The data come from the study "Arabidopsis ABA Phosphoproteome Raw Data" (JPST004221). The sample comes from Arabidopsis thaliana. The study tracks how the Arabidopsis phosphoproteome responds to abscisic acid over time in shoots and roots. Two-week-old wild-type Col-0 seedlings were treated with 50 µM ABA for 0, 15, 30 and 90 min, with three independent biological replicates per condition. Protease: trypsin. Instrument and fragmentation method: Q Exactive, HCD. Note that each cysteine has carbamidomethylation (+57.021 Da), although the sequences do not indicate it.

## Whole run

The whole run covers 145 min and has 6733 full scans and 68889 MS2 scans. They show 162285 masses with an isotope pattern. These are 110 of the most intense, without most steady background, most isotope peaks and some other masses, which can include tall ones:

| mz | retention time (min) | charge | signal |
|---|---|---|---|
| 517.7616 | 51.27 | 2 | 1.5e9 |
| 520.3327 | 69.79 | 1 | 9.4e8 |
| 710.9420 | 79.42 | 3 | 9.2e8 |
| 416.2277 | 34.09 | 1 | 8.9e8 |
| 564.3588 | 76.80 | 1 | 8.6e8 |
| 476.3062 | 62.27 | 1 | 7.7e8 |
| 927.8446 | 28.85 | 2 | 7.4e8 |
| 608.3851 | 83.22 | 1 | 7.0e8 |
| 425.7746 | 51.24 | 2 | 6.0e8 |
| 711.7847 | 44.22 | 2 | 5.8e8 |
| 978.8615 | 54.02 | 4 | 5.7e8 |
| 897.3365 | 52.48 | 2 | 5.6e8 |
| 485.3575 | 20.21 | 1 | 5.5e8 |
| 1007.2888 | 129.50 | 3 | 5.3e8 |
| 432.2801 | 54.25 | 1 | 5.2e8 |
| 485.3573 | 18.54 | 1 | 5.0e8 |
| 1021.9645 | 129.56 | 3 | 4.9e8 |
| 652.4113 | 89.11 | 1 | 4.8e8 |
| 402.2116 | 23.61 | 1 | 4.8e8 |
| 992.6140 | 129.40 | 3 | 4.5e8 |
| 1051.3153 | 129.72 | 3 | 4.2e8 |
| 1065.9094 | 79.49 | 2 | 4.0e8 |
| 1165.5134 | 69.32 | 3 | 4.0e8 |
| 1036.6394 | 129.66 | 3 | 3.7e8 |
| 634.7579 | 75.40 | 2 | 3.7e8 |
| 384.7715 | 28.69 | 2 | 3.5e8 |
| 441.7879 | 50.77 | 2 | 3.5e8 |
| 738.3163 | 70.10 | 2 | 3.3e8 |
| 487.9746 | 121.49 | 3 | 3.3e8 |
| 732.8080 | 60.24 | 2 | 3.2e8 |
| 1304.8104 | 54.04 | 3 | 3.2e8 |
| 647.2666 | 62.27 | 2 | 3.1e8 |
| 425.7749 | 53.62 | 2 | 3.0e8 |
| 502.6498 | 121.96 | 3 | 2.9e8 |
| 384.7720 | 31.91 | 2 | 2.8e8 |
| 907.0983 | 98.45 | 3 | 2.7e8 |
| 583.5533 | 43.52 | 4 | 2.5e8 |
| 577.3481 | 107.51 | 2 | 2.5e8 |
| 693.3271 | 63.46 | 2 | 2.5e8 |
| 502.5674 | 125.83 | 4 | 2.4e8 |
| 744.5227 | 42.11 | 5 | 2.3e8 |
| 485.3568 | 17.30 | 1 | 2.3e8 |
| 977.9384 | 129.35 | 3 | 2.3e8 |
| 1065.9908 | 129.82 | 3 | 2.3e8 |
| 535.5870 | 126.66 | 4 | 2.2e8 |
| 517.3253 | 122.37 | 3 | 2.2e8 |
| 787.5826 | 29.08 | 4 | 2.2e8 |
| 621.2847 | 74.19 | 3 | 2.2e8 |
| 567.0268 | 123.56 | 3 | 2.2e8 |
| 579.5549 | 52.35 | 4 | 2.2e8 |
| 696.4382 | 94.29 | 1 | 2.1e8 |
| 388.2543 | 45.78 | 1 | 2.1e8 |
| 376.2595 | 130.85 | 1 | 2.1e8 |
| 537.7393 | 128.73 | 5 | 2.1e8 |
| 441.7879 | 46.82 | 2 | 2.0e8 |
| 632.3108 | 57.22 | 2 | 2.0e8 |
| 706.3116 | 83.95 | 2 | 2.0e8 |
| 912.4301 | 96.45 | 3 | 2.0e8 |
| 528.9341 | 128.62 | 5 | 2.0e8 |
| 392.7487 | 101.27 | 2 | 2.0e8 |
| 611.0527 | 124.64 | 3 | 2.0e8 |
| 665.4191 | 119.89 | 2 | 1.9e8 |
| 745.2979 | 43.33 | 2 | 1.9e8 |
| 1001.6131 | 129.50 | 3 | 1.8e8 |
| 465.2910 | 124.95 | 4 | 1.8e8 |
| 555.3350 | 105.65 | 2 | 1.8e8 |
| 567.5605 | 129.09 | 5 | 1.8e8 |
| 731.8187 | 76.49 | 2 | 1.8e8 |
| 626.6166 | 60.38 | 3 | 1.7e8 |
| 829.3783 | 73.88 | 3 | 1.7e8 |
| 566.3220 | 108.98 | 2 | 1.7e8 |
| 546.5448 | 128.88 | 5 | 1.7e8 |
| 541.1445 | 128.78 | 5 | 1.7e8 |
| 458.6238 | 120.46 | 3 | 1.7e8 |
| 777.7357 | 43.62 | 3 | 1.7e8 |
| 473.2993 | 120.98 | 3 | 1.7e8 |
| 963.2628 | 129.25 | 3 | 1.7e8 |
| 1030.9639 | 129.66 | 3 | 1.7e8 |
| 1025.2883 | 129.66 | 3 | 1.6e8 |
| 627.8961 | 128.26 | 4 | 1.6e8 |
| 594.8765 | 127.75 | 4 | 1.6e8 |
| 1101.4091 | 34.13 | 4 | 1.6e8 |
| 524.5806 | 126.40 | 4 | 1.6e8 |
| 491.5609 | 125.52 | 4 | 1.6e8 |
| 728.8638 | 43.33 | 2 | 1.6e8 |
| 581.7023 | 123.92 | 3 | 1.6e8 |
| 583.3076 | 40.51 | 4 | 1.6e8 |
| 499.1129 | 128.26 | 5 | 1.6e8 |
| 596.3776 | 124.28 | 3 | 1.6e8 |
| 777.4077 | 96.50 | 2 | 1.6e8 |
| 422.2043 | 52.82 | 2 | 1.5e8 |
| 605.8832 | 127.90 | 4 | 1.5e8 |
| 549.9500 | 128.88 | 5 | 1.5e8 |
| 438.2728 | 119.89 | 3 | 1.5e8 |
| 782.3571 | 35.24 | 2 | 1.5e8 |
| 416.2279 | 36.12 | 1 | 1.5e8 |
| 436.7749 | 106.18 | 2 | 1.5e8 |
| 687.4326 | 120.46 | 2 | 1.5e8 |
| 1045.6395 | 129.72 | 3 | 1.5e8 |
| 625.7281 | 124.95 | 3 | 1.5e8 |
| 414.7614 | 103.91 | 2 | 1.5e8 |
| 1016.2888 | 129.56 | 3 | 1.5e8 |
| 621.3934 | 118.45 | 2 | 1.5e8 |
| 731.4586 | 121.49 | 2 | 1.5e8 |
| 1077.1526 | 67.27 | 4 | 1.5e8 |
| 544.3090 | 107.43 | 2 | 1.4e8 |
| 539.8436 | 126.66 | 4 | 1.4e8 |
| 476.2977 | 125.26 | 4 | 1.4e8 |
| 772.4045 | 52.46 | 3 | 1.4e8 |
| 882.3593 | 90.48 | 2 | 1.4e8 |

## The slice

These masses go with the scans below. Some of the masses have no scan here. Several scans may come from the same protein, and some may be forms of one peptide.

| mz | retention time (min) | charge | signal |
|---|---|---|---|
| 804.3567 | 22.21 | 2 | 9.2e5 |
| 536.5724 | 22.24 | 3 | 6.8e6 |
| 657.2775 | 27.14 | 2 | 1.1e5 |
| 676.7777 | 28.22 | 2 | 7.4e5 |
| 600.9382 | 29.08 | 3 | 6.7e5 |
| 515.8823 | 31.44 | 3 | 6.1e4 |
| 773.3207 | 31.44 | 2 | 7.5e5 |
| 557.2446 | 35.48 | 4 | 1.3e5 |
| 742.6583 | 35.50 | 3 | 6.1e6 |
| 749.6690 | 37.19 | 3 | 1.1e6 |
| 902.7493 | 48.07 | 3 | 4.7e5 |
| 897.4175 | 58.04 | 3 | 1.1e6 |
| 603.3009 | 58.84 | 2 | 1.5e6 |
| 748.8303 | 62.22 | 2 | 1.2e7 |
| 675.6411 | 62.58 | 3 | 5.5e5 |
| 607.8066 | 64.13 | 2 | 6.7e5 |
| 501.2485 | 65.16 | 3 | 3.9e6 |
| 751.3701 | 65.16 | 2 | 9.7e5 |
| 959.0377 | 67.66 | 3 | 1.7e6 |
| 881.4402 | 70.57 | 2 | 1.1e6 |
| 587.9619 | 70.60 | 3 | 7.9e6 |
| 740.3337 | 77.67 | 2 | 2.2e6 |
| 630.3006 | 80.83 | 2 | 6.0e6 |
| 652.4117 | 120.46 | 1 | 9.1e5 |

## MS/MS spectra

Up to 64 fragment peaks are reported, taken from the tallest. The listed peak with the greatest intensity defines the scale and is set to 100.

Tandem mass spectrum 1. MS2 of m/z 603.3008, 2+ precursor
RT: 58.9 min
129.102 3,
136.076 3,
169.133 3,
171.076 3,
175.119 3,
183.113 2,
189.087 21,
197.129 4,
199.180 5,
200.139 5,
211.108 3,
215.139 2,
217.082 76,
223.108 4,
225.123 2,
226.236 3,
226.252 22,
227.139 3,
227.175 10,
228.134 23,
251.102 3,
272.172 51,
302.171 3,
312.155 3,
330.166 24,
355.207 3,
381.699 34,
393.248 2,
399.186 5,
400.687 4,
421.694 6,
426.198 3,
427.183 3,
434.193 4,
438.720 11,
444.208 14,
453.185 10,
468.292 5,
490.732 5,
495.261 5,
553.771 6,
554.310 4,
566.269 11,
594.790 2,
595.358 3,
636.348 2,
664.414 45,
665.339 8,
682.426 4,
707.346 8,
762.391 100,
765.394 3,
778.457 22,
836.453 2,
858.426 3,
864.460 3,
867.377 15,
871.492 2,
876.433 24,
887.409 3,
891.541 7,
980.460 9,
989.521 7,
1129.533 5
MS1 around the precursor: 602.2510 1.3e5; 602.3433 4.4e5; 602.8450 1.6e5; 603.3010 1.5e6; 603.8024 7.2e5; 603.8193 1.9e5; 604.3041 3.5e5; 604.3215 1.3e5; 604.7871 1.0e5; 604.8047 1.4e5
Interpreted peaks: 175.12 y_1; 272.17 y_2; 453.19 y_3; 566.27 y_4; 665.34 y_5; 762.39 y_6; 381.70 y_6++; 876.43 y_7; 438.72 y_7++; 989.52 y_8; 495.26 y_8++; 217.08 b_2; 330.17 b_3; 444.21 b_4; 355.21 y_3-H3PO4; 468.29 y_4-H3PO4; 664.41 y_6-H3PO4; 778.46 y_7-H3PO4; 858.43 y_7-H2O; 891.54 y_8-H3PO4; 312.16 b_3-H2O; 426.20 b_4-H2O; 427.18 b_4-NH3; 836.45 b_8-H3PO4; 189.09 a_2; 302.17 a_3; 554.31 precursor-H3PO4++; 594.79 precursor-NH3++; 169.13 int(PV-CO); 197.13 int(PV); 200.14 int(IN-CO); 228.13 int(IN)
Proposed peptide: SEINPVLT(+79.97)PR - 99%

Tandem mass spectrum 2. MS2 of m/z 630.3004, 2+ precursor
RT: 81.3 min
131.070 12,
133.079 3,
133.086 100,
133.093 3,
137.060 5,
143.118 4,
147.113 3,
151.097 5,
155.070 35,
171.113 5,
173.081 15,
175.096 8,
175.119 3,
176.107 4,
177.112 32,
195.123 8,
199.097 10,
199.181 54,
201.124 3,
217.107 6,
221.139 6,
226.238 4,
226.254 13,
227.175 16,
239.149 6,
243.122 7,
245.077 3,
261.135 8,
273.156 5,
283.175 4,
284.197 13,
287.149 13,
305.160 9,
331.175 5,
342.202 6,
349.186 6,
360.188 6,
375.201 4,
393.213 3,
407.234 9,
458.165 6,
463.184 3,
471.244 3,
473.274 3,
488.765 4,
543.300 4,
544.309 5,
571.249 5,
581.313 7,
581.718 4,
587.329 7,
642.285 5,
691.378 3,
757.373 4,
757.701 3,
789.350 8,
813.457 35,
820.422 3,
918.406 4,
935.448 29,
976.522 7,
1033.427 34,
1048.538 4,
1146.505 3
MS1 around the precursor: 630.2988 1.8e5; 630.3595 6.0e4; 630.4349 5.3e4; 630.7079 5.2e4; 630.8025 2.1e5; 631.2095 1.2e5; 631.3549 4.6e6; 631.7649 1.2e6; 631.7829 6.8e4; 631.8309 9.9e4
Interpreted peaks: 147.11 y_1; 458.17 y_4; 571.25 y_5; 642.29 y_6; 789.35 y_7; 1033.43 y_9; 1146.51 y_10; 227.18 b_2; 342.20 b_3; 471.24 b_4; 273.16 y_3-H3PO4; 360.19 y_4-H3PO4; 473.27 y_5-H3PO4; 544.31 y_6-H3PO4; 691.38 y_7-H3PO4; 820.42 y_8-H3PO4; 935.45 y_9-H3PO4; 1048.54 y_10-H3PO4; 199.18 a_2; 581.31 precursor-H3PO4++; 463.18 int(DEFA)
Proposed peptide: LIDEFALSGS(+79.97)K - 90%; LIDEFALS(+79.97)GSK - 5%

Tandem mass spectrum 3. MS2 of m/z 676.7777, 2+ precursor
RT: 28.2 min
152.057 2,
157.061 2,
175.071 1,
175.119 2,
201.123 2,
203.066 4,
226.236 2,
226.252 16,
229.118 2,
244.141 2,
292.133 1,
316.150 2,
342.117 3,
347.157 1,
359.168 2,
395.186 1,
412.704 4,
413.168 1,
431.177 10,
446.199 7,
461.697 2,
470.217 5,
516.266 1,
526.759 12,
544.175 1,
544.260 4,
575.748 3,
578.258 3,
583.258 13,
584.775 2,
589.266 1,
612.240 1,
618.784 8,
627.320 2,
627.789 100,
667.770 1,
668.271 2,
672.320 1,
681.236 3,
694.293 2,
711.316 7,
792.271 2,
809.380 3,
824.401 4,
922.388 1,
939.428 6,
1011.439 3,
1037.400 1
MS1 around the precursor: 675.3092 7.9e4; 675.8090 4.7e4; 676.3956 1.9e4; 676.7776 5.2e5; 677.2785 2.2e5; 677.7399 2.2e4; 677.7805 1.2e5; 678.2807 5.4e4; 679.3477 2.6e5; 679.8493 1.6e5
Interpreted peaks: 175.12 y_1; 342.12 y_2; 544.18 y_4; 681.24 y_5; 461.70 y_7++; 1037.40 y_8; 575.75 y_9++; 203.07 b_2; 316.15 b_3; 431.18 b_4; 544.26 b_5; 672.32 b_6; 809.38 b_7; 1011.44 b_9; 244.14 y_2-H3PO4; 359.17 y_3-H3PO4; 446.20 y_4-H3PO4; 583.26 y_5-H3PO4; 292.13 y_5-H3PO4++; 711.32 y_6-H3PO4; 792.27 y_6-NH3; 824.40 y_7-H3PO4; 412.70 y_7-H3PO4++; 939.43 y_8-H3PO4; 470.22 y_8-H3PO4++; 526.76 y_9-H3PO4++; 413.17 b_4-H2O; 175.07 a_2; 516.27 a_5; 627.79 precursor-H3PO4++; 667.77 precursor-H2O++; 201.12 int(DL-CO); 229.12 int(DL); 668.27 precursor-H2O++ isotope
Proposed peptide: SDLDLQHSDS(+79.97)R - 99%

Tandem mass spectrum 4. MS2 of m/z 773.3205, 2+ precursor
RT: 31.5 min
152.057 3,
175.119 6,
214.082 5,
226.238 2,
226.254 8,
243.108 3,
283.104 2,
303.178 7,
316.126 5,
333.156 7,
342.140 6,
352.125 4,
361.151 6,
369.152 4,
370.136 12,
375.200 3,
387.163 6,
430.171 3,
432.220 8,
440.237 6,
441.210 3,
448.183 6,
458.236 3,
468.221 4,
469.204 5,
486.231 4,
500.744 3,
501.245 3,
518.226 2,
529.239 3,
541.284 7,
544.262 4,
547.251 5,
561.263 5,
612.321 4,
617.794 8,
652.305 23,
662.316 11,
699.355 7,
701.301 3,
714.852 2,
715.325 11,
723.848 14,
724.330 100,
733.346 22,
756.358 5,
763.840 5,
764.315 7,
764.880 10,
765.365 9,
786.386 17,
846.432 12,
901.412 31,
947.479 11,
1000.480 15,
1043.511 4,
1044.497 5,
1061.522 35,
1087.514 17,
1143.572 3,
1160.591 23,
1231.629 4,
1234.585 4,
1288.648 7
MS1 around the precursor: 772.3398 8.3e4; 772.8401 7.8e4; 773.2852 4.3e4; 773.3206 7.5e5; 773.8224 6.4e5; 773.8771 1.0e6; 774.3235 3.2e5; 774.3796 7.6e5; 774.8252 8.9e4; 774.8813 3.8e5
Interpreted peaks: 175.12 y_1; 303.18 y_2; 440.24 y_3; 541.28 y_4; 612.32 y_5; 699.36 y_6; 786.39 y_7; 901.41 y_8; 1000.48 y_9; 500.74 y_9++; 1087.51 y_10; 544.26 y_10++; 1234.59 y_11; 617.79 y_11++; 701.30 y_12++; 652.31 y_12-H3PO4++; 214.08 b_3-H3PO4; 361.15 b_4-H3PO4; 448.18 b_5-H3PO4; 547.25 b_6-H3PO4; 724.33 precursor-H3PO4++; 764.32 precursor-H2O++; 501.25 y_9++ isotope
Proposed peptide: SGS(+79.97)FSVDSSATHQR - 95%
Likely interfering peptide: SGNGAVNTLATEGNNK (2+, m/z 773.88): 316.13 b_4; 375.20 y_3; 387.16 b_5; 432.22 y_4; 486.23 b_6; 561.26 y_5; 733.35 y_7; 846.43 y_8; 947.48 y_9; 1061.52 y_10; 1160.59 y_11; 1231.63 y_12; 1288.65 y_13

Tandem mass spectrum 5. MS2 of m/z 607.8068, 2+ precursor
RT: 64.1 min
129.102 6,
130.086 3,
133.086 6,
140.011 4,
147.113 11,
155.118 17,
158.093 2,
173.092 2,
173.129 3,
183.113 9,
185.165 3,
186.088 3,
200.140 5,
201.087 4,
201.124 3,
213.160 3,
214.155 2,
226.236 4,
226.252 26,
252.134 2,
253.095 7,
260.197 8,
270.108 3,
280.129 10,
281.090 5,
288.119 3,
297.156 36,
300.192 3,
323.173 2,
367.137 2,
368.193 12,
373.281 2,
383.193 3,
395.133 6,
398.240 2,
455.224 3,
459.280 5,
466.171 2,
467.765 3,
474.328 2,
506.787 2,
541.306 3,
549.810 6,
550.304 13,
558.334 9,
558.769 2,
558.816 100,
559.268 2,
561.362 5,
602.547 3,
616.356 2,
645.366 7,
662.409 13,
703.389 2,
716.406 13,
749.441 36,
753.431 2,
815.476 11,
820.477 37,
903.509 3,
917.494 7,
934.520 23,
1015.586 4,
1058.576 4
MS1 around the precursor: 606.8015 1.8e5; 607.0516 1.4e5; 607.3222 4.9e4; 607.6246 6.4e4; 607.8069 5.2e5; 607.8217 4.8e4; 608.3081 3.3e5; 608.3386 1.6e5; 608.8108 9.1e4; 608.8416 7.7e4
Interpreted peaks: 147.11 y_1; 260.20 y_2; 373.28 y_3; 474.33 y_4; 561.36 y_5; 662.41 y_6; 749.44 y_7; 820.48 y_8; 934.52 y_9; 467.77 y_9++; 281.09 b_2; 395.13 b_3; 466.17 b_4; 129.10 y_1-H2O; 130.09 y_1-NH3; 917.49 y_9-NH3; 183.11 b_2-H3PO4; 297.16 b_3-H3PO4; 368.19 b_4-H3PO4; 455.22 b_5-H3PO4; 140.01 a_1; 253.10 a_2; 367.14 a_3; 558.82 precursor-H3PO4++; 158.09 int(NA-CO); 186.09 int(NA)
Proposed peptide: S(+79.97)LNASTSTILK - 99%

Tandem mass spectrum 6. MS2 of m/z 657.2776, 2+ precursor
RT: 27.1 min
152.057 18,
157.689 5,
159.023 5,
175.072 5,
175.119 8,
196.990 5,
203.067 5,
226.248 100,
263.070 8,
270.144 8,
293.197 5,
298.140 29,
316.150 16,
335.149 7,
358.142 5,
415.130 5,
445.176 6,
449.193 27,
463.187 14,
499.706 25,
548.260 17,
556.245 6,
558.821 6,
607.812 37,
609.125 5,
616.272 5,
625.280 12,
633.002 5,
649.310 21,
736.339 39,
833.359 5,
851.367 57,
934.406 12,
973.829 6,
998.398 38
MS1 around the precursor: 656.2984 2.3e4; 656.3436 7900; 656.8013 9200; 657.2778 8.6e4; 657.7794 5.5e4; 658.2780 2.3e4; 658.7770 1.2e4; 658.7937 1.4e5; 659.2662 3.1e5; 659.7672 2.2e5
Interpreted peaks: 175.12 y_1; 335.15 y_2; 449.19 y_3; 548.26 y_4; 649.31 y_5; 736.34 y_6; 851.37 y_7; 998.40 y_8; 499.71 y_8++; 556.25 y_9++; 203.07 b_2; 316.15 b_3; 463.19 b_4; 833.36 y_7-H2O; 934.41 y_8-CH4SO; 298.14 b_3-H2O; 445.18 b_4-H2O; 175.07 a_2; 625.28 precursor-CH4SO++; 263.07 int(M(+15.99)D)
Proposed peptide: DSIM(+15.99)DSTVNCR - 99%

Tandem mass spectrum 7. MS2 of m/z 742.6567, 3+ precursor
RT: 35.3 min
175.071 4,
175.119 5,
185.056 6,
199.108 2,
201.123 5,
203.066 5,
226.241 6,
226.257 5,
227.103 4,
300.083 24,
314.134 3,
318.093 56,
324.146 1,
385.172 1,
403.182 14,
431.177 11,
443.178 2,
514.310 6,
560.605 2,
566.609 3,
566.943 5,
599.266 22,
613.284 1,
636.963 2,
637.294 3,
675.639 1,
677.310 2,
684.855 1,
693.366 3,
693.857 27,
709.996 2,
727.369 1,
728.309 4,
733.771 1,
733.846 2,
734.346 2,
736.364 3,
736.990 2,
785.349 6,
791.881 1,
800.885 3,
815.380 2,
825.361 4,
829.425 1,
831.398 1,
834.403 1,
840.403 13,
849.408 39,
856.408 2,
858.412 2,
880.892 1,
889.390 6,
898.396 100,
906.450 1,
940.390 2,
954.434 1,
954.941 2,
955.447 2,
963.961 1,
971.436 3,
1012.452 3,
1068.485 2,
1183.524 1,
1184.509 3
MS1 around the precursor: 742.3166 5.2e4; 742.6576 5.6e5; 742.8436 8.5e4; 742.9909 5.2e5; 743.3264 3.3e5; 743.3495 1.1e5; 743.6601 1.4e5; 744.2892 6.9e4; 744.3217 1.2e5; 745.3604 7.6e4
Interpreted peaks: 175.12 y_1; 514.31 y_4; 825.36 y_7; 940.39 y_8; 1068.49 y_9; 677.31 y_12++; 785.35 y_14++; 898.40 y_16++; 954.94 y_17++; 636.96 y_17+++; 1012.45 y_18++; 203.07 b_2; 318.09 b_3; 431.18 b_4; 736.36 y_14-H3PO4++; 800.89 y_15-H3PO4++; 849.41 y_16-H3PO4++; 889.39 y_16-H2O++; 185.06 b_2-H2O; 300.08 b_3-H2O; 175.07 a_2; 403.18 a_4; 710.00 precursor-H3PO4+++; 199.11 int(PE-CO); 227.10 int(PE); 314.13 int(PES); 443.18 int(PESE); 613.28 int(PESEGI); 637.29 y_17+++ isotope; 955.45 y_17++ isotope
Proposed peptide: DSDIPESEGIDKDGSS(+79.97)PNKR - 85%; DSDIPESEGIDKDGS(+79.97)SPNKR - 15%

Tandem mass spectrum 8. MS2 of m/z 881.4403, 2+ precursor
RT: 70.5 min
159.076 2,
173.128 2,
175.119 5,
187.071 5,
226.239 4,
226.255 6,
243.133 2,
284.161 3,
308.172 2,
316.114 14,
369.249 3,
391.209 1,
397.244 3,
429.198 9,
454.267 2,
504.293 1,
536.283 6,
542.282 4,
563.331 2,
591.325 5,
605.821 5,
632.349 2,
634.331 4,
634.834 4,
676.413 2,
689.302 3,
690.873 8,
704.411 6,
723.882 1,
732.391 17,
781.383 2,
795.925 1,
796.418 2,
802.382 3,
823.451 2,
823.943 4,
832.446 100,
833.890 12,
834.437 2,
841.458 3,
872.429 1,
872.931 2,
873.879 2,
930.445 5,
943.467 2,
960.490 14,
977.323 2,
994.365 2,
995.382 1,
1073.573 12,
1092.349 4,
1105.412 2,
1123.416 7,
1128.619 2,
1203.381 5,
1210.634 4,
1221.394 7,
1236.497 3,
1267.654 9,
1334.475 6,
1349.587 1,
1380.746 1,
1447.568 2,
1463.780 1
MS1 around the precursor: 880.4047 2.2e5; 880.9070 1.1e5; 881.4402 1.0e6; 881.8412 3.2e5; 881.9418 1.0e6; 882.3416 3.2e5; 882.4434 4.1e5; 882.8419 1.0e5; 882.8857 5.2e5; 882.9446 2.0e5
Interpreted peaks: 175.12 y_1; 536.28 y_4; 960.49 y_8; 1073.57 y_9; 1210.63 y_10; 605.82 y_10++; 1267.65 y_11; 634.33 y_11++; 1380.75 y_12; 690.87 y_12++; 781.38 y_13++; 689.30 b_6; 802.38 b_7; 930.45 b_8; 943.47 y_8-NH3; 1463.78 y_13-H3PO4; 732.39 y_13-H3PO4++; 284.16 b_3-H3PO4; 397.24 b_4-H3PO4; 454.27 b_5-H3PO4; 591.33 b_6-H3PO4; 704.41 b_7-H3PO4; 1128.62 b_11-H3PO4; 173.13 a_2; 872.43 precursor-H2O++; 872.93 precursor-NH3++; 308.17 int(LGH); 634.83 y_11++ isotope
Proposed peptide: TVT(+79.97)LGHIQPQAPTYR - 99%

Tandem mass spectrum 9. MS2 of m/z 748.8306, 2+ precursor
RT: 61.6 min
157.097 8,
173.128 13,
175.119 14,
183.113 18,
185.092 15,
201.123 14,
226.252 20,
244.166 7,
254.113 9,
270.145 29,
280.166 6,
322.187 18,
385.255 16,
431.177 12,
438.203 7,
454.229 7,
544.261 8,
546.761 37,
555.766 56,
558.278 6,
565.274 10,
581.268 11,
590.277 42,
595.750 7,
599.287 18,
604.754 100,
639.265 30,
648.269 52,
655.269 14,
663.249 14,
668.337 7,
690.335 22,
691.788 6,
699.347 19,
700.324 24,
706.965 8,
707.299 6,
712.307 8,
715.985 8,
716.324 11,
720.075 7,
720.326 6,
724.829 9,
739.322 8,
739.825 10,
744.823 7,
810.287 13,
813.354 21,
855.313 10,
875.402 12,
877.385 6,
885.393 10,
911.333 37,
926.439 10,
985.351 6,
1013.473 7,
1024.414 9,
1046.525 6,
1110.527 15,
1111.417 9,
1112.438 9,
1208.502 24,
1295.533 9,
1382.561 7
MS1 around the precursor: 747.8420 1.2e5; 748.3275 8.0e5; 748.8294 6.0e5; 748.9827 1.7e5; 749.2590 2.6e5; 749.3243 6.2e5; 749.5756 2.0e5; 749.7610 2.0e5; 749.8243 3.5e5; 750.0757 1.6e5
Interpreted peaks: 175.12 y_1; 322.19 y_2; 663.25 y_5; 810.29 y_6; 911.33 y_7; 1024.41 y_8; 1208.50 y_10; 604.75 y_10++; 1295.53 y_11; 648.27 y_11++; 1382.56 y_12; 691.79 y_12++; 201.12 b_2; 565.27 y_5-H3PO4; 712.31 y_6-H3PO4; 813.35 y_7-H3PO4; 926.44 y_8-H3PO4; 1013.47 y_9-H3PO4; 1110.53 y_10-H3PO4; 555.77 y_10-H3PO4++; 595.75 y_10-H2O++; 599.29 y_11-H3PO4++; 639.27 y_11-H2O++; 183.11 b_2-H2O; 270.15 b_3-H2O; 454.23 b_5-H2O; 173.13 a_2; 739.32 precursor-H2O++; 157.10 int(SP-CO); 185.09 int(SP); 739.83 precursor-H2O++ isotope
Proposed peptide: ISSPSLTM(+15.99)SSS(+79.97)FR picked at isotope +1 - 65%; ISSPSLTM(+15.99)SS(+79.97)SFR picked at isotope +1 - 15%; ISSPSLTM(+15.99)S(+79.97)SSFR picked at isotope +1 - 15%

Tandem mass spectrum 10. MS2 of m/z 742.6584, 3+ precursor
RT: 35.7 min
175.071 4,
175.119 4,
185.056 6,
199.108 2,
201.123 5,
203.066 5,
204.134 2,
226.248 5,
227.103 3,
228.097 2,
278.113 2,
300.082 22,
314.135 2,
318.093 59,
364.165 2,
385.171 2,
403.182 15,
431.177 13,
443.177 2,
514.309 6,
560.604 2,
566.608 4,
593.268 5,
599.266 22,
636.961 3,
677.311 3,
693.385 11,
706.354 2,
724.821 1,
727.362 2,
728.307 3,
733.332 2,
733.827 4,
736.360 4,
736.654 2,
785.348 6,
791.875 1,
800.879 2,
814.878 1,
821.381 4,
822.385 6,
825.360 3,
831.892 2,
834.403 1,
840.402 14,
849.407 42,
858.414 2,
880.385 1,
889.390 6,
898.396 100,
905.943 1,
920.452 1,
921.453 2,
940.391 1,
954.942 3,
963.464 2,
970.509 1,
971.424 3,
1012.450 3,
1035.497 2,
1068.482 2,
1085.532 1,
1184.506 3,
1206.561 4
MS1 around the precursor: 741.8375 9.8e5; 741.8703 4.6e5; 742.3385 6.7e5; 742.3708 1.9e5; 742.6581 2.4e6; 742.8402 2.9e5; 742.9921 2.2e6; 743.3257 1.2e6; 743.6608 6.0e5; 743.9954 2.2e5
Same precursor as scan 7 and at about the same time. Recurring here: scan 7's y_8, y_9, y_12++, y_14++, y_16++, y_17++, y_17+++ and y_18++.
Interpreted peaks: 175.12 y_1; 514.31 y_4; 825.36 y_7; 940.39 y_8; 1068.48 y_9; 677.31 y_12++; 785.35 y_14++; 898.40 y_16++; 954.94 y_17++; 636.96 y_17+++; 1012.45 y_18++; 203.07 b_2; 318.09 b_3; 431.18 b_4; 970.51 y_9-H3PO4; 1085.53 y_10-H3PO4; 736.36 y_14-H3PO4++; 800.88 y_15-H3PO4++; 849.41 y_16-H3PO4++; 889.39 y_16-H2O++; 905.94 y_17-H3PO4++; 963.46 y_18-H3PO4++; 185.06 b_2-H2O; 300.08 b_3-H2O; 175.07 a_2; 403.18 a_4; 736.65 precursor-H2O+++; 199.11 int(PE-CO); 227.10 int(PE); 314.14 int(PES); 443.18 int(PESE)
Proposed peptide: DSDIPESEGIDKDGSS(+79.97)PNKR - 80%; DSDIPESEGIDKDGS(+79.97)SPNKR - 15%
Likely interfering peptide: YNGNNVDLGTACGK (2+, m/z 741.84): 204.13 y_2; 278.11 b_2; 364.17 y_3; 593.27 y_6; 706.35 y_7; 821.38 y_8; 920.45 y_9

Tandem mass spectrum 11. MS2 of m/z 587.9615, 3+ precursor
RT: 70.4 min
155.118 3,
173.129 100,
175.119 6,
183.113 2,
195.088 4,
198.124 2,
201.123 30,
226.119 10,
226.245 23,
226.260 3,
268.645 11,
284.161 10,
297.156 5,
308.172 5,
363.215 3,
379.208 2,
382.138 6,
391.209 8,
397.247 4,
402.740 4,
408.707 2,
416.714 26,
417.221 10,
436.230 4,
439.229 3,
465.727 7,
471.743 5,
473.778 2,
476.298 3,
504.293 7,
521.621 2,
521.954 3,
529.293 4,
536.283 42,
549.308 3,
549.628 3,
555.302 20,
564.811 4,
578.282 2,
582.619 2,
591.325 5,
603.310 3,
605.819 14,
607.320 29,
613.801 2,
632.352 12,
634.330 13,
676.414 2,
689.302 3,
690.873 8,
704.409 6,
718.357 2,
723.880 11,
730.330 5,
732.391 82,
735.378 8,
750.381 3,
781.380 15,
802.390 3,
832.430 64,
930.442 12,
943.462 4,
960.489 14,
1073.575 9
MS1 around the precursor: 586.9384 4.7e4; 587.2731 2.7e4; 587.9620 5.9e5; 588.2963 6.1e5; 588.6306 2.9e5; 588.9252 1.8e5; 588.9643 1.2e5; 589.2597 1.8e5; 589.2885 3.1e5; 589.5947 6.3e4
The same neutral mass as scan 8, at another charge and at about the same time. The peaks in common include scan 8's y_1, y_4, y_8, y_9, y_10++, y_11++, y_12++ and y_13++.
Interpreted peaks: 175.12 y_1; 439.23 y_3; 536.28 y_4; 268.65 y_4++; 607.32 y_5; 735.38 y_6; 832.43 y_7; 960.49 y_8; 1073.58 y_9; 605.82 y_10++; 634.33 y_11++; 690.87 y_12++; 781.38 y_13++; 201.12 b_2; 382.14 b_3; 689.30 b_6; 802.39 b_7; 930.44 b_8; 465.73 b_8++; 578.28 b_10++; 613.80 b_11++; 718.36 y_6-NH3; 943.46 y_8-NH3; 471.74 y_8-H2O++; 732.39 y_13-H3PO4++; 183.11 b_2-H2O; 284.16 b_3-H3PO4; 397.25 b_4-H3PO4; 591.33 b_6-H3PO4; 704.41 b_7-H3PO4; 529.29 b_10-H3PO4++; 564.81 b_11-H3PO4++; 173.13 a_2; 555.30 precursor-H3PO4+++; 195.09 int(GH); 198.12 int(QP-CO); 226.12 int(QP); 297.16 int(PQA); 308.17 int(LGH); 379.21 int(HIQ); 436.23 int(GHIQ)
Proposed peptide: TVT(+79.97)LGHIQPQAPTYR - 99%

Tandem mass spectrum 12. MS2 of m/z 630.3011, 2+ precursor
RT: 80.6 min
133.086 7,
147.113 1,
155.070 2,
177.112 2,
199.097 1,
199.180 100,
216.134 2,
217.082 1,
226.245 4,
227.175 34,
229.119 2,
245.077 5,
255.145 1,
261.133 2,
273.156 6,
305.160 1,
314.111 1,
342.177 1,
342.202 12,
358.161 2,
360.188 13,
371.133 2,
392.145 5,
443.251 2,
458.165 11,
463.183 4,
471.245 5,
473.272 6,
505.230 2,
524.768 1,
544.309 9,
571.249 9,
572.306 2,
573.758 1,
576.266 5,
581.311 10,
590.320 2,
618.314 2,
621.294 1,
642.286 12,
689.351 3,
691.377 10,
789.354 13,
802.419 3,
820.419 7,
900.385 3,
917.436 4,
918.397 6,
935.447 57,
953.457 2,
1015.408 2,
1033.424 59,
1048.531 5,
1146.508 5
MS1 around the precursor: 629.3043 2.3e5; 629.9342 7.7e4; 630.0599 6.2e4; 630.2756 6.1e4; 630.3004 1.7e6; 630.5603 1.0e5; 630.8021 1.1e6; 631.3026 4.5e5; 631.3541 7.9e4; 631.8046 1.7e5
The same precursor as scan 2. Shared peaks include scan 2's b_4, y_1, y_4, y_5, y_6, y_7, y_9 and y_10.
Interpreted peaks: 147.11 y_1; 314.11 y_2; 371.13 y_3; 458.17 y_4; 571.25 y_5; 642.29 y_6; 789.35 y_7; 918.40 y_8; 1033.42 y_9; 1146.51 y_10; 573.76 y_10++; 227.18 b_2; 342.20 b_3; 471.25 b_4; 618.31 b_5; 689.35 b_6; 216.13 y_2-H3PO4; 273.16 y_3-H3PO4; 360.19 y_4-H3PO4; 473.27 y_5-H3PO4; 544.31 y_6-H3PO4; 691.38 y_7-H3PO4; 820.42 y_8-H3PO4; 900.39 y_8-H2O; 935.45 y_9-H3PO4; 1015.41 y_9-H2O; 1048.53 y_10-H3PO4; 524.77 y_10-H3PO4++; 199.18 a_2; 443.25 a_4; 590.32 a_5; 581.31 precursor-H3PO4++; 621.29 precursor-H2O++; 217.08 int(DE-CO); 229.12 int(ID); 245.08 int(DE); 358.16 int(IDE); 392.15 int(DEF); 463.18 int(DEFA); 505.23 int(IDEF)
Proposed peptide: LIDEFALSGS(+79.97)K - 99%

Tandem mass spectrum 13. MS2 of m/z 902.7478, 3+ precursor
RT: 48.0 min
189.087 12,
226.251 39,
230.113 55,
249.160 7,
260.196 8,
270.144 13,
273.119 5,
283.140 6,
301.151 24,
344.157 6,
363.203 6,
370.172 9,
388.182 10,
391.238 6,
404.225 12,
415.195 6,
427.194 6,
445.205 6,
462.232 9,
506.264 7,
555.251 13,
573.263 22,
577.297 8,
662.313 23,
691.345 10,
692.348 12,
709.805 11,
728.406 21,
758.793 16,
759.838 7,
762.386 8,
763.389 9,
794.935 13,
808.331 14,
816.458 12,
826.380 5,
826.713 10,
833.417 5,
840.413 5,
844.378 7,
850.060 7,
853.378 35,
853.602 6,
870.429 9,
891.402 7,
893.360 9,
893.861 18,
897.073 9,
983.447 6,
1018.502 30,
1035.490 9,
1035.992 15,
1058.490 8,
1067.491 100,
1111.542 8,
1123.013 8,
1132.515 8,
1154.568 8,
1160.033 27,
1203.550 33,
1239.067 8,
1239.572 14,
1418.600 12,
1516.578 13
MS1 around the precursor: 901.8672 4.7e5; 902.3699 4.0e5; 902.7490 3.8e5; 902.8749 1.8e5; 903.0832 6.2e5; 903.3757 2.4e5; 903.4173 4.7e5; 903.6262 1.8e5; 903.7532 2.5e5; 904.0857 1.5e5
Interpreted peaks: 404.23 y_3; 728.41 y_6; 983.45 y_18++; 1067.49 y_20++; 1160.03 y_22++; 1203.55 y_23++; 1239.07 y_24++; 826.38 y_24+++; 850.06 y_25+++; 230.11 b_3; 301.15 b_4; 388.18 b_5; 445.21 b_6; 573.26 b_7; 1018.50 y_20-H3PO4++; 1035.49 y_20-CH4SO++; 1123.01 y_21-NH3++; 1154.57 y_23-H3PO4++; 283.14 b_4-H2O; 370.17 b_5-H2O; 427.19 b_6-H2O; 555.25 b_7-H2O; 897.07 precursor-NH3+++; 189.09 int(ST); 273.12 int(SGQ); 344.16 int(ASGQ); 826.71 y_24+++ isotope; 1035.99 y_20-CH4SO++ isotope; 1239.57 y_24++ isotope
Proposed peptide: SAAASGQPAGQVLHSTSGGM(+15.99)S(+79.97)PQVQTR - 70%; SAAASGQPAGQVLHSTS(+79.97)GGM(+15.99)SPQVQTR - 5%; SAAASGQPAGQVLHS(+79.97)TSGGM(+15.99)SPQVQTR - 5%; none of these - 20%

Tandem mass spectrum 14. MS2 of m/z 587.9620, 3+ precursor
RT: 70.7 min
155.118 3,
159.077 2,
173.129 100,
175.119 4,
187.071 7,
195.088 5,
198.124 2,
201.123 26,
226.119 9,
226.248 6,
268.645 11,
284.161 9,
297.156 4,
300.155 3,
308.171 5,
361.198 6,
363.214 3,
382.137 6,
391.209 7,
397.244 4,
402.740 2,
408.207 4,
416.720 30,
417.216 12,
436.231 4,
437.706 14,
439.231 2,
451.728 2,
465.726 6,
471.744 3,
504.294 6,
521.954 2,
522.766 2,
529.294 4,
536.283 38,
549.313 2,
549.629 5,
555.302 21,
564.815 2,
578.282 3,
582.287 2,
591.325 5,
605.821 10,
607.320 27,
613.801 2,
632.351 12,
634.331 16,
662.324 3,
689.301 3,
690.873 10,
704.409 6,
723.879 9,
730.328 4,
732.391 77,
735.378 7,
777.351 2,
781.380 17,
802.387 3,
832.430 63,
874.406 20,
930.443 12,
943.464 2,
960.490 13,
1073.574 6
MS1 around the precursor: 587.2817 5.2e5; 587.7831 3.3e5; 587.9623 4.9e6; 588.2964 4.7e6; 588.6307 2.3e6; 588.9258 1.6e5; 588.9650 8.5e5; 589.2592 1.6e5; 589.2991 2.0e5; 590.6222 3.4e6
Same precursor as scan 11 and at about the same time. Shared peaks include scan 11's y_6, y_7, y_8, y_9, y_10++, y_11++, y_12++ and y_13++.
Interpreted peaks: 175.12 y_1; 439.23 y_3; 536.28 y_4; 268.65 y_4++; 607.32 y_5; 735.38 y_6; 832.43 y_7; 416.72 y_7++; 960.49 y_8; 1073.57 y_9; 605.82 y_10++; 634.33 y_11++; 690.87 y_12++; 781.38 y_13++; 201.12 b_2; 382.14 b_3; 689.30 b_6; 802.39 b_7; 930.44 b_8; 465.73 b_8++; 578.28 b_10++; 613.80 b_11++; 662.32 b_12++; 408.21 y_7-NH3++; 943.46 y_8-NH3; 471.74 y_8-H2O++; 732.39 y_13-H3PO4++; 284.16 b_3-H3PO4; 397.24 b_4-H3PO4; 591.33 b_6-H3PO4; 704.41 b_7-H3PO4; 529.29 b_10-H3PO4++; 564.82 b_11-H3PO4++; 173.13 a_2; 555.30 precursor-H3PO4+++; 582.29 precursor-NH3+++; 195.09 int(GH); 198.12 int(QP-CO); 226.12 int(QP); 297.16 int(PQA); 308.17 int(LGH); 436.23 int(GHIQ)
Proposed peptide: TVT(+79.97)LGHIQPQAPTYR - 99%

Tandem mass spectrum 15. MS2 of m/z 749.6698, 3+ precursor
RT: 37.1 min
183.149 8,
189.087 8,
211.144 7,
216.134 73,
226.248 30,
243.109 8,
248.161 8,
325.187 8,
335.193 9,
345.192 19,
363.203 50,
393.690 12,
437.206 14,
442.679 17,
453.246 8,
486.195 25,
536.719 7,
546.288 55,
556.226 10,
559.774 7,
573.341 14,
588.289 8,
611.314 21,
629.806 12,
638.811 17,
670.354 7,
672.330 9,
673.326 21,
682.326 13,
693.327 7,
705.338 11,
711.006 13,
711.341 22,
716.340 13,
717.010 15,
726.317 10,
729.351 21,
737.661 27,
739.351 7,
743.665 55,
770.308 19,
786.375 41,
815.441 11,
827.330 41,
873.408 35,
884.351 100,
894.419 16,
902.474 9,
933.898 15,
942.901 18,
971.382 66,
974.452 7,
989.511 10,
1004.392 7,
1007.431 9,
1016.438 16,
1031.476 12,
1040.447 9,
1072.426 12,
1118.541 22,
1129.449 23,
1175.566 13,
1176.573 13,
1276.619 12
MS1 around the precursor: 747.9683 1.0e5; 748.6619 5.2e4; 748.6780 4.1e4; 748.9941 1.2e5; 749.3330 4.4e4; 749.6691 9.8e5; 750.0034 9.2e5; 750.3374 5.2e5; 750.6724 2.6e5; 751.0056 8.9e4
Interpreted peaks: 248.16 y_2; 335.19 y_3; 546.29 y_5; 770.31 y_7; 827.33 y_8; 884.35 y_9; 442.68 y_9++; 971.38 y_10; 486.20 y_10++; 1072.43 y_11; 536.72 y_11++; 1129.45 y_12; 942.90 y_19++; 1016.44 y_20++; 216.13 b_2; 363.20 b_3; 573.34 b_5; 815.44 b_7; 902.47 b_8; 989.51 b_9; 1118.54 b_10; 559.77 b_10++; 1175.57 b_11; 588.29 b_11++; 1276.62 b_12; 638.81 b_12++; 682.33 b_13++; 739.35 b_15++; 672.33 y_7-H3PO4; 729.35 y_8-H3PO4; 786.38 y_9-H3PO4; 393.69 y_9-H3PO4++; 873.41 y_10-H3PO4; 437.21 y_10-H3PO4++; 974.45 y_11-H3PO4; 1031.48 y_12-H3PO4; 556.23 y_12-H2O++; 933.90 y_19-H2O++; 1007.43 y_20-H2O++; 345.19 b_3-H2O; 670.35 b_6-NH3; 629.81 b_12-H2O++; 673.33 b_13-H2O++; 717.01 precursor-H3PO4+++; 743.67 precursor-H2O+++; 183.15 int(PL-CO); 189.09 int(TS); 211.14 int(PL); 243.11 int(NQ); 325.19 int(PLN); 453.25 int(PLNQ); 1176.57 b_11 isotope
Proposed peptide: SKFPLNQSSEGTSGGGS(+79.97)PNSTK - 99%

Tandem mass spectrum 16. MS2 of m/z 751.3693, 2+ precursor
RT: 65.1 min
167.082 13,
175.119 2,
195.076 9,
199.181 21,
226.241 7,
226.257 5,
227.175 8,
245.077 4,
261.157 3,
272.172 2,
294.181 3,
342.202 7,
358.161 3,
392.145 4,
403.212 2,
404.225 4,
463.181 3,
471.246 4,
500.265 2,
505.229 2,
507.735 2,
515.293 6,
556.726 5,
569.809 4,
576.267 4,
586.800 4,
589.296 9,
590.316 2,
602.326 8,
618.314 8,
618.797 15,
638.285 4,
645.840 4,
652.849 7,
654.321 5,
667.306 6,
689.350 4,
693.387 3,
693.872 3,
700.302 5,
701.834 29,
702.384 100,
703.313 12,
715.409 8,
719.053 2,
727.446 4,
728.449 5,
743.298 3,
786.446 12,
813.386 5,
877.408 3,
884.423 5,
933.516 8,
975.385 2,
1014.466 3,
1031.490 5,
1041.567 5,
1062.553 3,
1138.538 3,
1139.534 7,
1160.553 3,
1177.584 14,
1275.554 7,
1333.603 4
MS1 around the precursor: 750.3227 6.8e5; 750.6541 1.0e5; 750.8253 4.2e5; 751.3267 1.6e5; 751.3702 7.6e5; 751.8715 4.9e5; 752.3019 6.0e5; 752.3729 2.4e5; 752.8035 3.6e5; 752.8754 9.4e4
Against scan 12, the neutral mass is about 242.14 Da heavier. The peaks in common include scan 12's b_2, b_3, b_4, b_5 and b_6. Shifted by that mass: that scan's y_4 to 700.30 (y_6 here), y_5 to 813.39 (y_7 here), y_6 to 884.42 (y_8 here), y_7 to 1031.49 (y_9 here), y_9 to 1275.55 (y_11 here).
Interpreted peaks: 261.16 y_2; 700.30 y_6; 813.39 y_7; 884.42 y_8; 1031.49 y_9; 1275.55 y_11; 638.29 y_11++; 227.18 b_2; 342.20 b_3; 471.25 b_4; 618.31 b_5; 689.35 b_6; 515.29 y_5-H3PO4; 602.33 y_6-H3PO4; 715.41 y_7-H3PO4; 786.45 y_8-H3PO4; 933.52 y_9-H3PO4; 1014.47 y_9-NH3; 507.74 y_9-NH3++; 1062.55 y_10-H3PO4; 1177.58 y_11-H3PO4; 589.30 y_11-H3PO4++; 645.84 y_12-H3PO4++; 199.18 a_2; 590.32 a_5; 702.38 precursor-H3PO4++; 245.08 int(DE); 358.16 int(IDE); 392.15 int(DEF); 463.18 int(DEFA); 505.23 int(IDEF)
Proposed peptide: LIDEFALSGS(+79.97)KNK - 90%; LIDEFALS(+79.97)GSKNK - 10%

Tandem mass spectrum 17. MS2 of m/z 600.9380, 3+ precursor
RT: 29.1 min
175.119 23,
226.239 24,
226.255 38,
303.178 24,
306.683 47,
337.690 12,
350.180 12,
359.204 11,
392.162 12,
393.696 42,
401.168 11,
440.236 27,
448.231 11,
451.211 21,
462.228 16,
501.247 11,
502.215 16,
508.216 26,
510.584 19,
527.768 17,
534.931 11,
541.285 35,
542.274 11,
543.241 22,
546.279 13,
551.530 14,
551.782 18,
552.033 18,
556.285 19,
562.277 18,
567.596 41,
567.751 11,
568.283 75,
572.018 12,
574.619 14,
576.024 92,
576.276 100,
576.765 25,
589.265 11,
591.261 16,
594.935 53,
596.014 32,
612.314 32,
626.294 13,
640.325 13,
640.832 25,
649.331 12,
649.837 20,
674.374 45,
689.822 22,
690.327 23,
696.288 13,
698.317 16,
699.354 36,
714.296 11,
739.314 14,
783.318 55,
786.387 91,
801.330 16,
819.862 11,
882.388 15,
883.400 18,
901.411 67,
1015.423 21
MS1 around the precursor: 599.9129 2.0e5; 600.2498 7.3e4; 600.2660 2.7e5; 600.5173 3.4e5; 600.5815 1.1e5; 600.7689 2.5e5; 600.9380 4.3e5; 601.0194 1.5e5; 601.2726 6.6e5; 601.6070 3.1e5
Compared with scan 4, the neutral mass is about 255.17 Da heavier. The peaks in common include that scan's y_1, y_2, y_3, y_4, y_6, y_7 and y_8.
Interpreted peaks: 175.12 y_1; 303.18 y_2; 440.24 y_3; 541.29 y_4; 699.35 y_6; 350.18 y_6++; 786.39 y_7; 393.70 y_7++; 901.41 y_8; 451.21 y_8++; 689.82 y_13++; 714.30 b_6; 801.33 b_7; 401.17 b_7++; 1015.42 b_9; 508.22 b_9++; 883.40 y_8-H2O; 696.29 b_6-H2O; 783.32 b_7-H2O; 392.16 b_7-H2O++; 882.39 b_8-H2O; 568.28 precursor-H3PO4+++; 594.94 precursor-H2O+++; 690.33 y_13++ isotope
Proposed peptide: VRS(+79.97)GSFSVDSSATHQR - 80%; VRSGS(+79.97)FSVDSSATHQR - 15%

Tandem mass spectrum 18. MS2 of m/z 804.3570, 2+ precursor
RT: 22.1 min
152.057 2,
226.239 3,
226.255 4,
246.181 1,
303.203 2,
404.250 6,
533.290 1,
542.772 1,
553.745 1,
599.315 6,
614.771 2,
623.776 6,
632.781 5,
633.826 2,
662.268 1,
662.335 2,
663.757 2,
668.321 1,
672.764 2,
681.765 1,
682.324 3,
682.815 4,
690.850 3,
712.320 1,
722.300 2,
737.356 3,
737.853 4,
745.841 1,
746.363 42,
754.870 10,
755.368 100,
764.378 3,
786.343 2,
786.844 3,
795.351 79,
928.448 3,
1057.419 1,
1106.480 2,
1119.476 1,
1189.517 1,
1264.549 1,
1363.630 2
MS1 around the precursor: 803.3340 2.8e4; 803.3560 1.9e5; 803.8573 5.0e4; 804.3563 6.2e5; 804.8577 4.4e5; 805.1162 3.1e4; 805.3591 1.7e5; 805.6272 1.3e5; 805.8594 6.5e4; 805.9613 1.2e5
Interpreted peaks: 246.18 y_2; 303.20 y_3; 404.25 y_4; 533.29 y_5; 662.34 y_6; 542.77 y_9++; 599.32 y_10++; 682.82 y_11++; 681.77 b_11++; 633.83 y_11-H3PO4++; 690.85 y_12-H3PO4++; 662.27 b_5-H2O; 1106.48 b_9-H3PO4; 553.75 b_9-H3PO4++; 1264.55 b_11-H3PO4; 632.78 b_11-H3PO4++; 672.76 b_11-H2O++; 1363.63 b_12-H3PO4; 722.30 b_12-H2O++; 755.37 precursor-H3PO4++; 795.35 precursor-H2O++
Proposed peptide: ENS(+79.97)LRHEEETGVK - 99%

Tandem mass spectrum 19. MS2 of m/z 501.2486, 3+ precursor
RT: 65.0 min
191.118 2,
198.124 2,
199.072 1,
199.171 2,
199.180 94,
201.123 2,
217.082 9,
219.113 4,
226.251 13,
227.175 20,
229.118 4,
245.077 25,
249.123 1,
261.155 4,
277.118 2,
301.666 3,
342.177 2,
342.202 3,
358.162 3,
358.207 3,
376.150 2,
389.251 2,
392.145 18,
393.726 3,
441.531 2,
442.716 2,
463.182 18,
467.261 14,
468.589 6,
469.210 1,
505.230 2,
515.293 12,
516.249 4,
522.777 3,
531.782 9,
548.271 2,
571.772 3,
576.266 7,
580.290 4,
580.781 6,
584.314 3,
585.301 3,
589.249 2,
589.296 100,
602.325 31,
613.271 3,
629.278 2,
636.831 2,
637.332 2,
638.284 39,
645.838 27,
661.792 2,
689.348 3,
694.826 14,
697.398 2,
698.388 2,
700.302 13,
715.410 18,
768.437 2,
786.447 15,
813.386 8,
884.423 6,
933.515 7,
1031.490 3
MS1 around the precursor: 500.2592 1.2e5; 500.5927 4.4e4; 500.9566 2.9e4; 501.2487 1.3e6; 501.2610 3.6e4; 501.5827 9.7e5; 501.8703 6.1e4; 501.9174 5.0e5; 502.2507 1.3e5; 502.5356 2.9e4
Same neutral mass as scan 16, in a different charge state and at about the same time. The peaks in common include scan 16's b_3, b_6, y_2, y_6, y_7, y_8, y_9 and y_11++.
Interpreted peaks: 261.16 y_2; 389.25 y_3; 613.27 y_5; 700.30 y_6; 813.39 y_7; 884.42 y_8; 442.72 y_8++; 1031.49 y_9; 516.25 y_9++; 638.28 y_11++; 694.83 y_12++; 227.18 b_2; 342.20 b_3; 689.35 b_6; 515.29 y_5-H3PO4; 602.33 y_6-H3PO4; 301.67 y_6-H3PO4++; 715.41 y_7-H3PO4; 358.21 y_7-H3PO4++; 786.45 y_8-H3PO4; 393.73 y_8-H3PO4++; 933.52 y_9-H3PO4; 467.26 y_9-H3PO4++; 531.78 y_10-H3PO4++; 589.30 y_11-H3PO4++; 629.28 y_11-H2O++; 645.84 y_12-H3PO4++; 199.18 a_2; 468.59 precursor-H3PO4+++; 191.12 int(FA-CO); 201.12 int(LS); 217.08 int(DE-CO); 219.11 int(FA); 229.12 int(ID); 245.08 int(DE); 249.12 int(EF-CO); 277.12 int(EF); 358.16 int(IDE); 392.15 int(DEF); 463.18 int(DEFA); 505.23 int(IDEF)
Proposed peptide: LIDEFALSGS(+79.97)KNK - 98%

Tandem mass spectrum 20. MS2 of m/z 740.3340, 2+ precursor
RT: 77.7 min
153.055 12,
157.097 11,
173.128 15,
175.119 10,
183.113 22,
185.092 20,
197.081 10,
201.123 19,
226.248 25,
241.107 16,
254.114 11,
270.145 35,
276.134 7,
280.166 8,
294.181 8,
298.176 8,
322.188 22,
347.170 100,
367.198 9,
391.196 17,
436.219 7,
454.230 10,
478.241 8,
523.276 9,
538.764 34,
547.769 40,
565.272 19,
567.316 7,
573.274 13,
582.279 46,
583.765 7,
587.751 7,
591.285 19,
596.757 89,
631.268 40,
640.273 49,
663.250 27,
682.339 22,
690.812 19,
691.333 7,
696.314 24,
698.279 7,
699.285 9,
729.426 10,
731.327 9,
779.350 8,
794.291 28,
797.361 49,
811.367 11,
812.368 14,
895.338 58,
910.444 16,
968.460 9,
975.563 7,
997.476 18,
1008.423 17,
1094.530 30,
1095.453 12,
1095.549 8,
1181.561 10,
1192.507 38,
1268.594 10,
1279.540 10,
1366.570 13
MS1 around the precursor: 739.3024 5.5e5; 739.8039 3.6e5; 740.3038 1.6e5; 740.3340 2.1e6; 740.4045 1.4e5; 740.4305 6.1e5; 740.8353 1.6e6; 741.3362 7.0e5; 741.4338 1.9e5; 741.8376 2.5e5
Interpreted peaks: 175.12 y_1; 322.19 y_2; 663.25 y_5; 794.29 y_6; 895.34 y_7; 1008.42 y_8; 1095.45 y_9; 1192.51 y_10; 596.76 y_10++; 1279.54 y_11; 640.27 y_11++; 1366.57 y_12; 201.12 b_2; 478.24 y_4-H3PO4; 565.27 y_5-H3PO4; 696.31 y_6-H3PO4; 797.36 y_7-H3PO4; 910.44 y_8-H3PO4; 997.48 y_9-H3PO4; 1094.53 y_10-H3PO4; 547.77 y_10-H3PO4++; 587.75 y_10-H2O++; 1181.56 y_11-H3PO4; 591.29 y_11-H3PO4++; 631.27 y_11-H2O++; 1268.59 y_12-H3PO4; 183.11 b_2-H2O; 270.15 b_3-H2O; 367.20 b_4-H2O; 454.23 b_5-H2O; 567.32 b_6-H2O; 173.13 a_2; 731.33 precursor-H2O++; 157.10 int(SP-CO); 185.09 int(SP); 280.17 int(PSL-H2O); 298.18 int(PSL)
Proposed peptide: ISSPSLTMSSS(+79.97)FR - 75%; ISSPSLTMSS(+79.97)SFR - 20%

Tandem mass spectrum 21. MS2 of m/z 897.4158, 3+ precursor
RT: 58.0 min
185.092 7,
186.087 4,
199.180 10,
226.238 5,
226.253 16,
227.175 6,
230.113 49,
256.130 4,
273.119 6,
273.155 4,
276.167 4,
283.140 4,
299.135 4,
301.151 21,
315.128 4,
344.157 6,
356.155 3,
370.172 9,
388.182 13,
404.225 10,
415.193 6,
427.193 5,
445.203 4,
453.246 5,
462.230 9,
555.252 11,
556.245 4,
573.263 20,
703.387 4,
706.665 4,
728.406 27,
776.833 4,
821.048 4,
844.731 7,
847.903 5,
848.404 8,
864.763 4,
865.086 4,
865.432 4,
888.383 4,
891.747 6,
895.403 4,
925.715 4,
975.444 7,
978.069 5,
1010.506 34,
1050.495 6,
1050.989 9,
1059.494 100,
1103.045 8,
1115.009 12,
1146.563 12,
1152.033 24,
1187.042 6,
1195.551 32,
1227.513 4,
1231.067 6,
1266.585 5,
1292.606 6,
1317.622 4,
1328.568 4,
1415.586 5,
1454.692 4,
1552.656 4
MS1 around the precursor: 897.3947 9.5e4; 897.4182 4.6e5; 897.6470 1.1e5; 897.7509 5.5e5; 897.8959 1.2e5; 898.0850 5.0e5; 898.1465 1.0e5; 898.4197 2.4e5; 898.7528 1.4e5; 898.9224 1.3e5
Interpreted peaks: 276.17 y_2; 404.23 y_3; 728.41 y_6; 895.40 y_7; 1227.51 y_11; 1328.57 y_12; 1415.59 y_13; 1552.66 y_14; 776.83 y_14++; 975.44 y_18++; 1059.49 y_20++; 1152.03 y_22++; 1195.55 y_23++; 1231.07 y_24++; 821.05 y_24+++; 1266.59 y_25++; 844.73 y_25+++; 230.11 b_3; 301.15 b_4; 388.18 b_5; 445.20 b_6; 573.26 b_7; 1317.62 y_13-H3PO4; 1454.69 y_14-H3PO4; 1010.51 y_20-H3PO4++; 1050.50 y_20-H2O++; 1050.99 y_20-NH3++; 1115.01 y_21-NH3++; 1103.05 y_22-H3PO4++; 1146.56 y_23-H3PO4++; 1187.04 y_23-NH3++; 283.14 b_4-H2O; 370.17 b_5-H2O; 427.19 b_6-H2O; 555.25 b_7-H2O; 273.16 a_4; 864.76 precursor-H3PO4+++; 891.75 precursor-NH3+++; 186.09 int(GQ); 273.12 int(SGQ); 344.16 int(ASGQ); 453.25 int(PQVQ)
Proposed peptide: SAAASGQPAGQVLHSTSGGMS(+79.97)PQVQTR - 98%

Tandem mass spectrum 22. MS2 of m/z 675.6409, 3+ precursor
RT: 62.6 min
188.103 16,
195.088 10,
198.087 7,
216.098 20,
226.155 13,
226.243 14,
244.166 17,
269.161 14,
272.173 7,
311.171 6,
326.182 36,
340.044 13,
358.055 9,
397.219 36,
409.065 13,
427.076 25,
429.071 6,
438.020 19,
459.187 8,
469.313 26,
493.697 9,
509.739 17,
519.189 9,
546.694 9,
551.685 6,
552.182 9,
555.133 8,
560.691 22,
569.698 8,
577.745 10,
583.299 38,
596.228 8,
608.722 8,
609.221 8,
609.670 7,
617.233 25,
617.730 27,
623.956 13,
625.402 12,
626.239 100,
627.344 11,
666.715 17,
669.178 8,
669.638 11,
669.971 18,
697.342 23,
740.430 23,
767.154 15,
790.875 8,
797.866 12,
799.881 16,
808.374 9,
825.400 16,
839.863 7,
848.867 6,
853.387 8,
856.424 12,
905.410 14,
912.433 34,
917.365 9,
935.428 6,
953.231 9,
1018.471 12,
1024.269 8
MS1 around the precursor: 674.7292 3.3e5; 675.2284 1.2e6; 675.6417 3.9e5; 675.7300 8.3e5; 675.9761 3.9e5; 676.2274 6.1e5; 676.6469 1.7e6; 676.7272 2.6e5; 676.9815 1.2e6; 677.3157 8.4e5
Interpreted peaks: 244.17 y_2; 469.31 y_4; 625.40 y_6; 740.43 y_7; 848.87 y_15++; 905.41 y_16++; 216.10 b_2; 226.16 y_2-H2O; 799.88 y_15-H3PO4++; 839.86 y_15-H2O++; 856.42 y_16-H3PO4++; 198.09 b_2-H2O; 311.17 b_3-H2O; 188.10 a_2; 669.64 precursor-H2O+++; 669.97 precursor-NH3+++
Proposed peptide: NTIESESES(+79.97)DIDGVPKPK - 45%; NTIESES(+79.97)ESDIDGVPKPK - 25%; NTIES(+79.97)ESESDIDGVPKPK - 20%

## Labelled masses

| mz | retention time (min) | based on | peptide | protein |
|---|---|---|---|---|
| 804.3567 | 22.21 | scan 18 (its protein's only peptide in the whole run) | ENS(+79.97)LRHEEETGVK | hypothetical protein (A0A384LIF6) (rests on one peptide) |
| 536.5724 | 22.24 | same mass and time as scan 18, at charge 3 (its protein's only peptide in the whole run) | ENS(+79.97)LRHEEETGVK | hypothetical protein (A0A384LIF6) (rests on one peptide) |
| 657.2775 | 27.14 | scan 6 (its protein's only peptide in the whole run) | DSIM(+15.99)DSTVNCR | GDCST (rests on one peptide) |
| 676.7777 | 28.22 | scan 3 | SDLDLQHSDS(+79.97)R | NET2D |
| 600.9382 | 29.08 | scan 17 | VRS(+79.97)GSFSVDSSATHQR (site uncertain) | ALA3 |
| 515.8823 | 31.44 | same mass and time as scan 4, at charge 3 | SGS(+79.97)FSVDSSATHQR | ALA3 |
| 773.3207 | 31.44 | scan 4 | SGS(+79.97)FSVDSSATHQR | ALA3 |
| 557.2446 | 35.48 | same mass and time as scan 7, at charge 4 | DSDIPESEGIDKDGSS(+79.97)PNKR (site uncertain) | SWI3B |
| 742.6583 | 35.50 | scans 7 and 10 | DSDIPESEGIDKDGSS(+79.97)PNKR (site uncertain) | SWI3B |
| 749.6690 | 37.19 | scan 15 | SKFPLNQSSEGTSGGGS(+79.97)PNSTK | MAP70.3 |
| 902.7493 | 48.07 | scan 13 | SAAASGQPAGQVLHSTSGGM(+15.99)S(+79.97)PQVQTR (site uncertain) | LUG |
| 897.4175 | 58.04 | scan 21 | SAAASGQPAGQVLHSTSGGMS(+79.97)PQVQTR | LUG |
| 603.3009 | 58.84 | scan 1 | SEINPVLT(+79.97)PR | LUG |
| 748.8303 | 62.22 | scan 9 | ISSPSLTM(+15.99)SSS(+79.97)FR picked at isotope +1 (site uncertain) | MAP70.3 |
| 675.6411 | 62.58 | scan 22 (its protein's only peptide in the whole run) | NTIESESES(+79.97)DIDGVPKPK (site uncertain) | WAVE5 (rests on one peptide) |
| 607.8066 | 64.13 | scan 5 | S(+79.97)LNASTSTILK | MAP70.3 |
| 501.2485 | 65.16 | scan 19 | LIDEFALSGS(+79.97)KNK | NET2D |
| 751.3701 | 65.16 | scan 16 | LIDEFALSGS(+79.97)KNK (site uncertain) | NET2D |
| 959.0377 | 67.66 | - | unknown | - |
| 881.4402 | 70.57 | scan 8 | TVT(+79.97)LGHIQPQAPTYR | ALA3 |
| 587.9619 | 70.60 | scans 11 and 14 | TVT(+79.97)LGHIQPQAPTYR | ALA3 |
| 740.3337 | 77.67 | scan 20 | ISSPSLTMSSS(+79.97)FR (site uncertain) | MAP70.3 |
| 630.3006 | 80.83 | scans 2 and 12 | LIDEFALSGS(+79.97)K | NET2D |
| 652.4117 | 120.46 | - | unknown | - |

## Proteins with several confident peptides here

- Scans 1, 13 and 21: 2 peptides of Transcriptional corepressor LEUNIG (LUG, Q9FUY2). These scans cover residues 262-288 and 301-310 of its 931 residues.
- Scans 2, 3, 12, 16 and 19: 3 peptides of Protein NETWORKED 2D (NET2D, F4IJK1). These scans cover residues 887-910 of its 947 residues.
- Scans 4, 8, 11, 14 and 17: 3 peptides of Phospholipid-transporting ATPase 3 (ALA3, Q9XIE6). These scans cover residues 2-17 and 22-36 of its 1213 residues.
- Scans 5, 9, 15 and 20: 3 peptides of Microtubule-associated protein 70-3 (MAP70.3, Q9ZUA3). These scans cover residues 26-38, 444-454 and 482-503 of its 629 residues.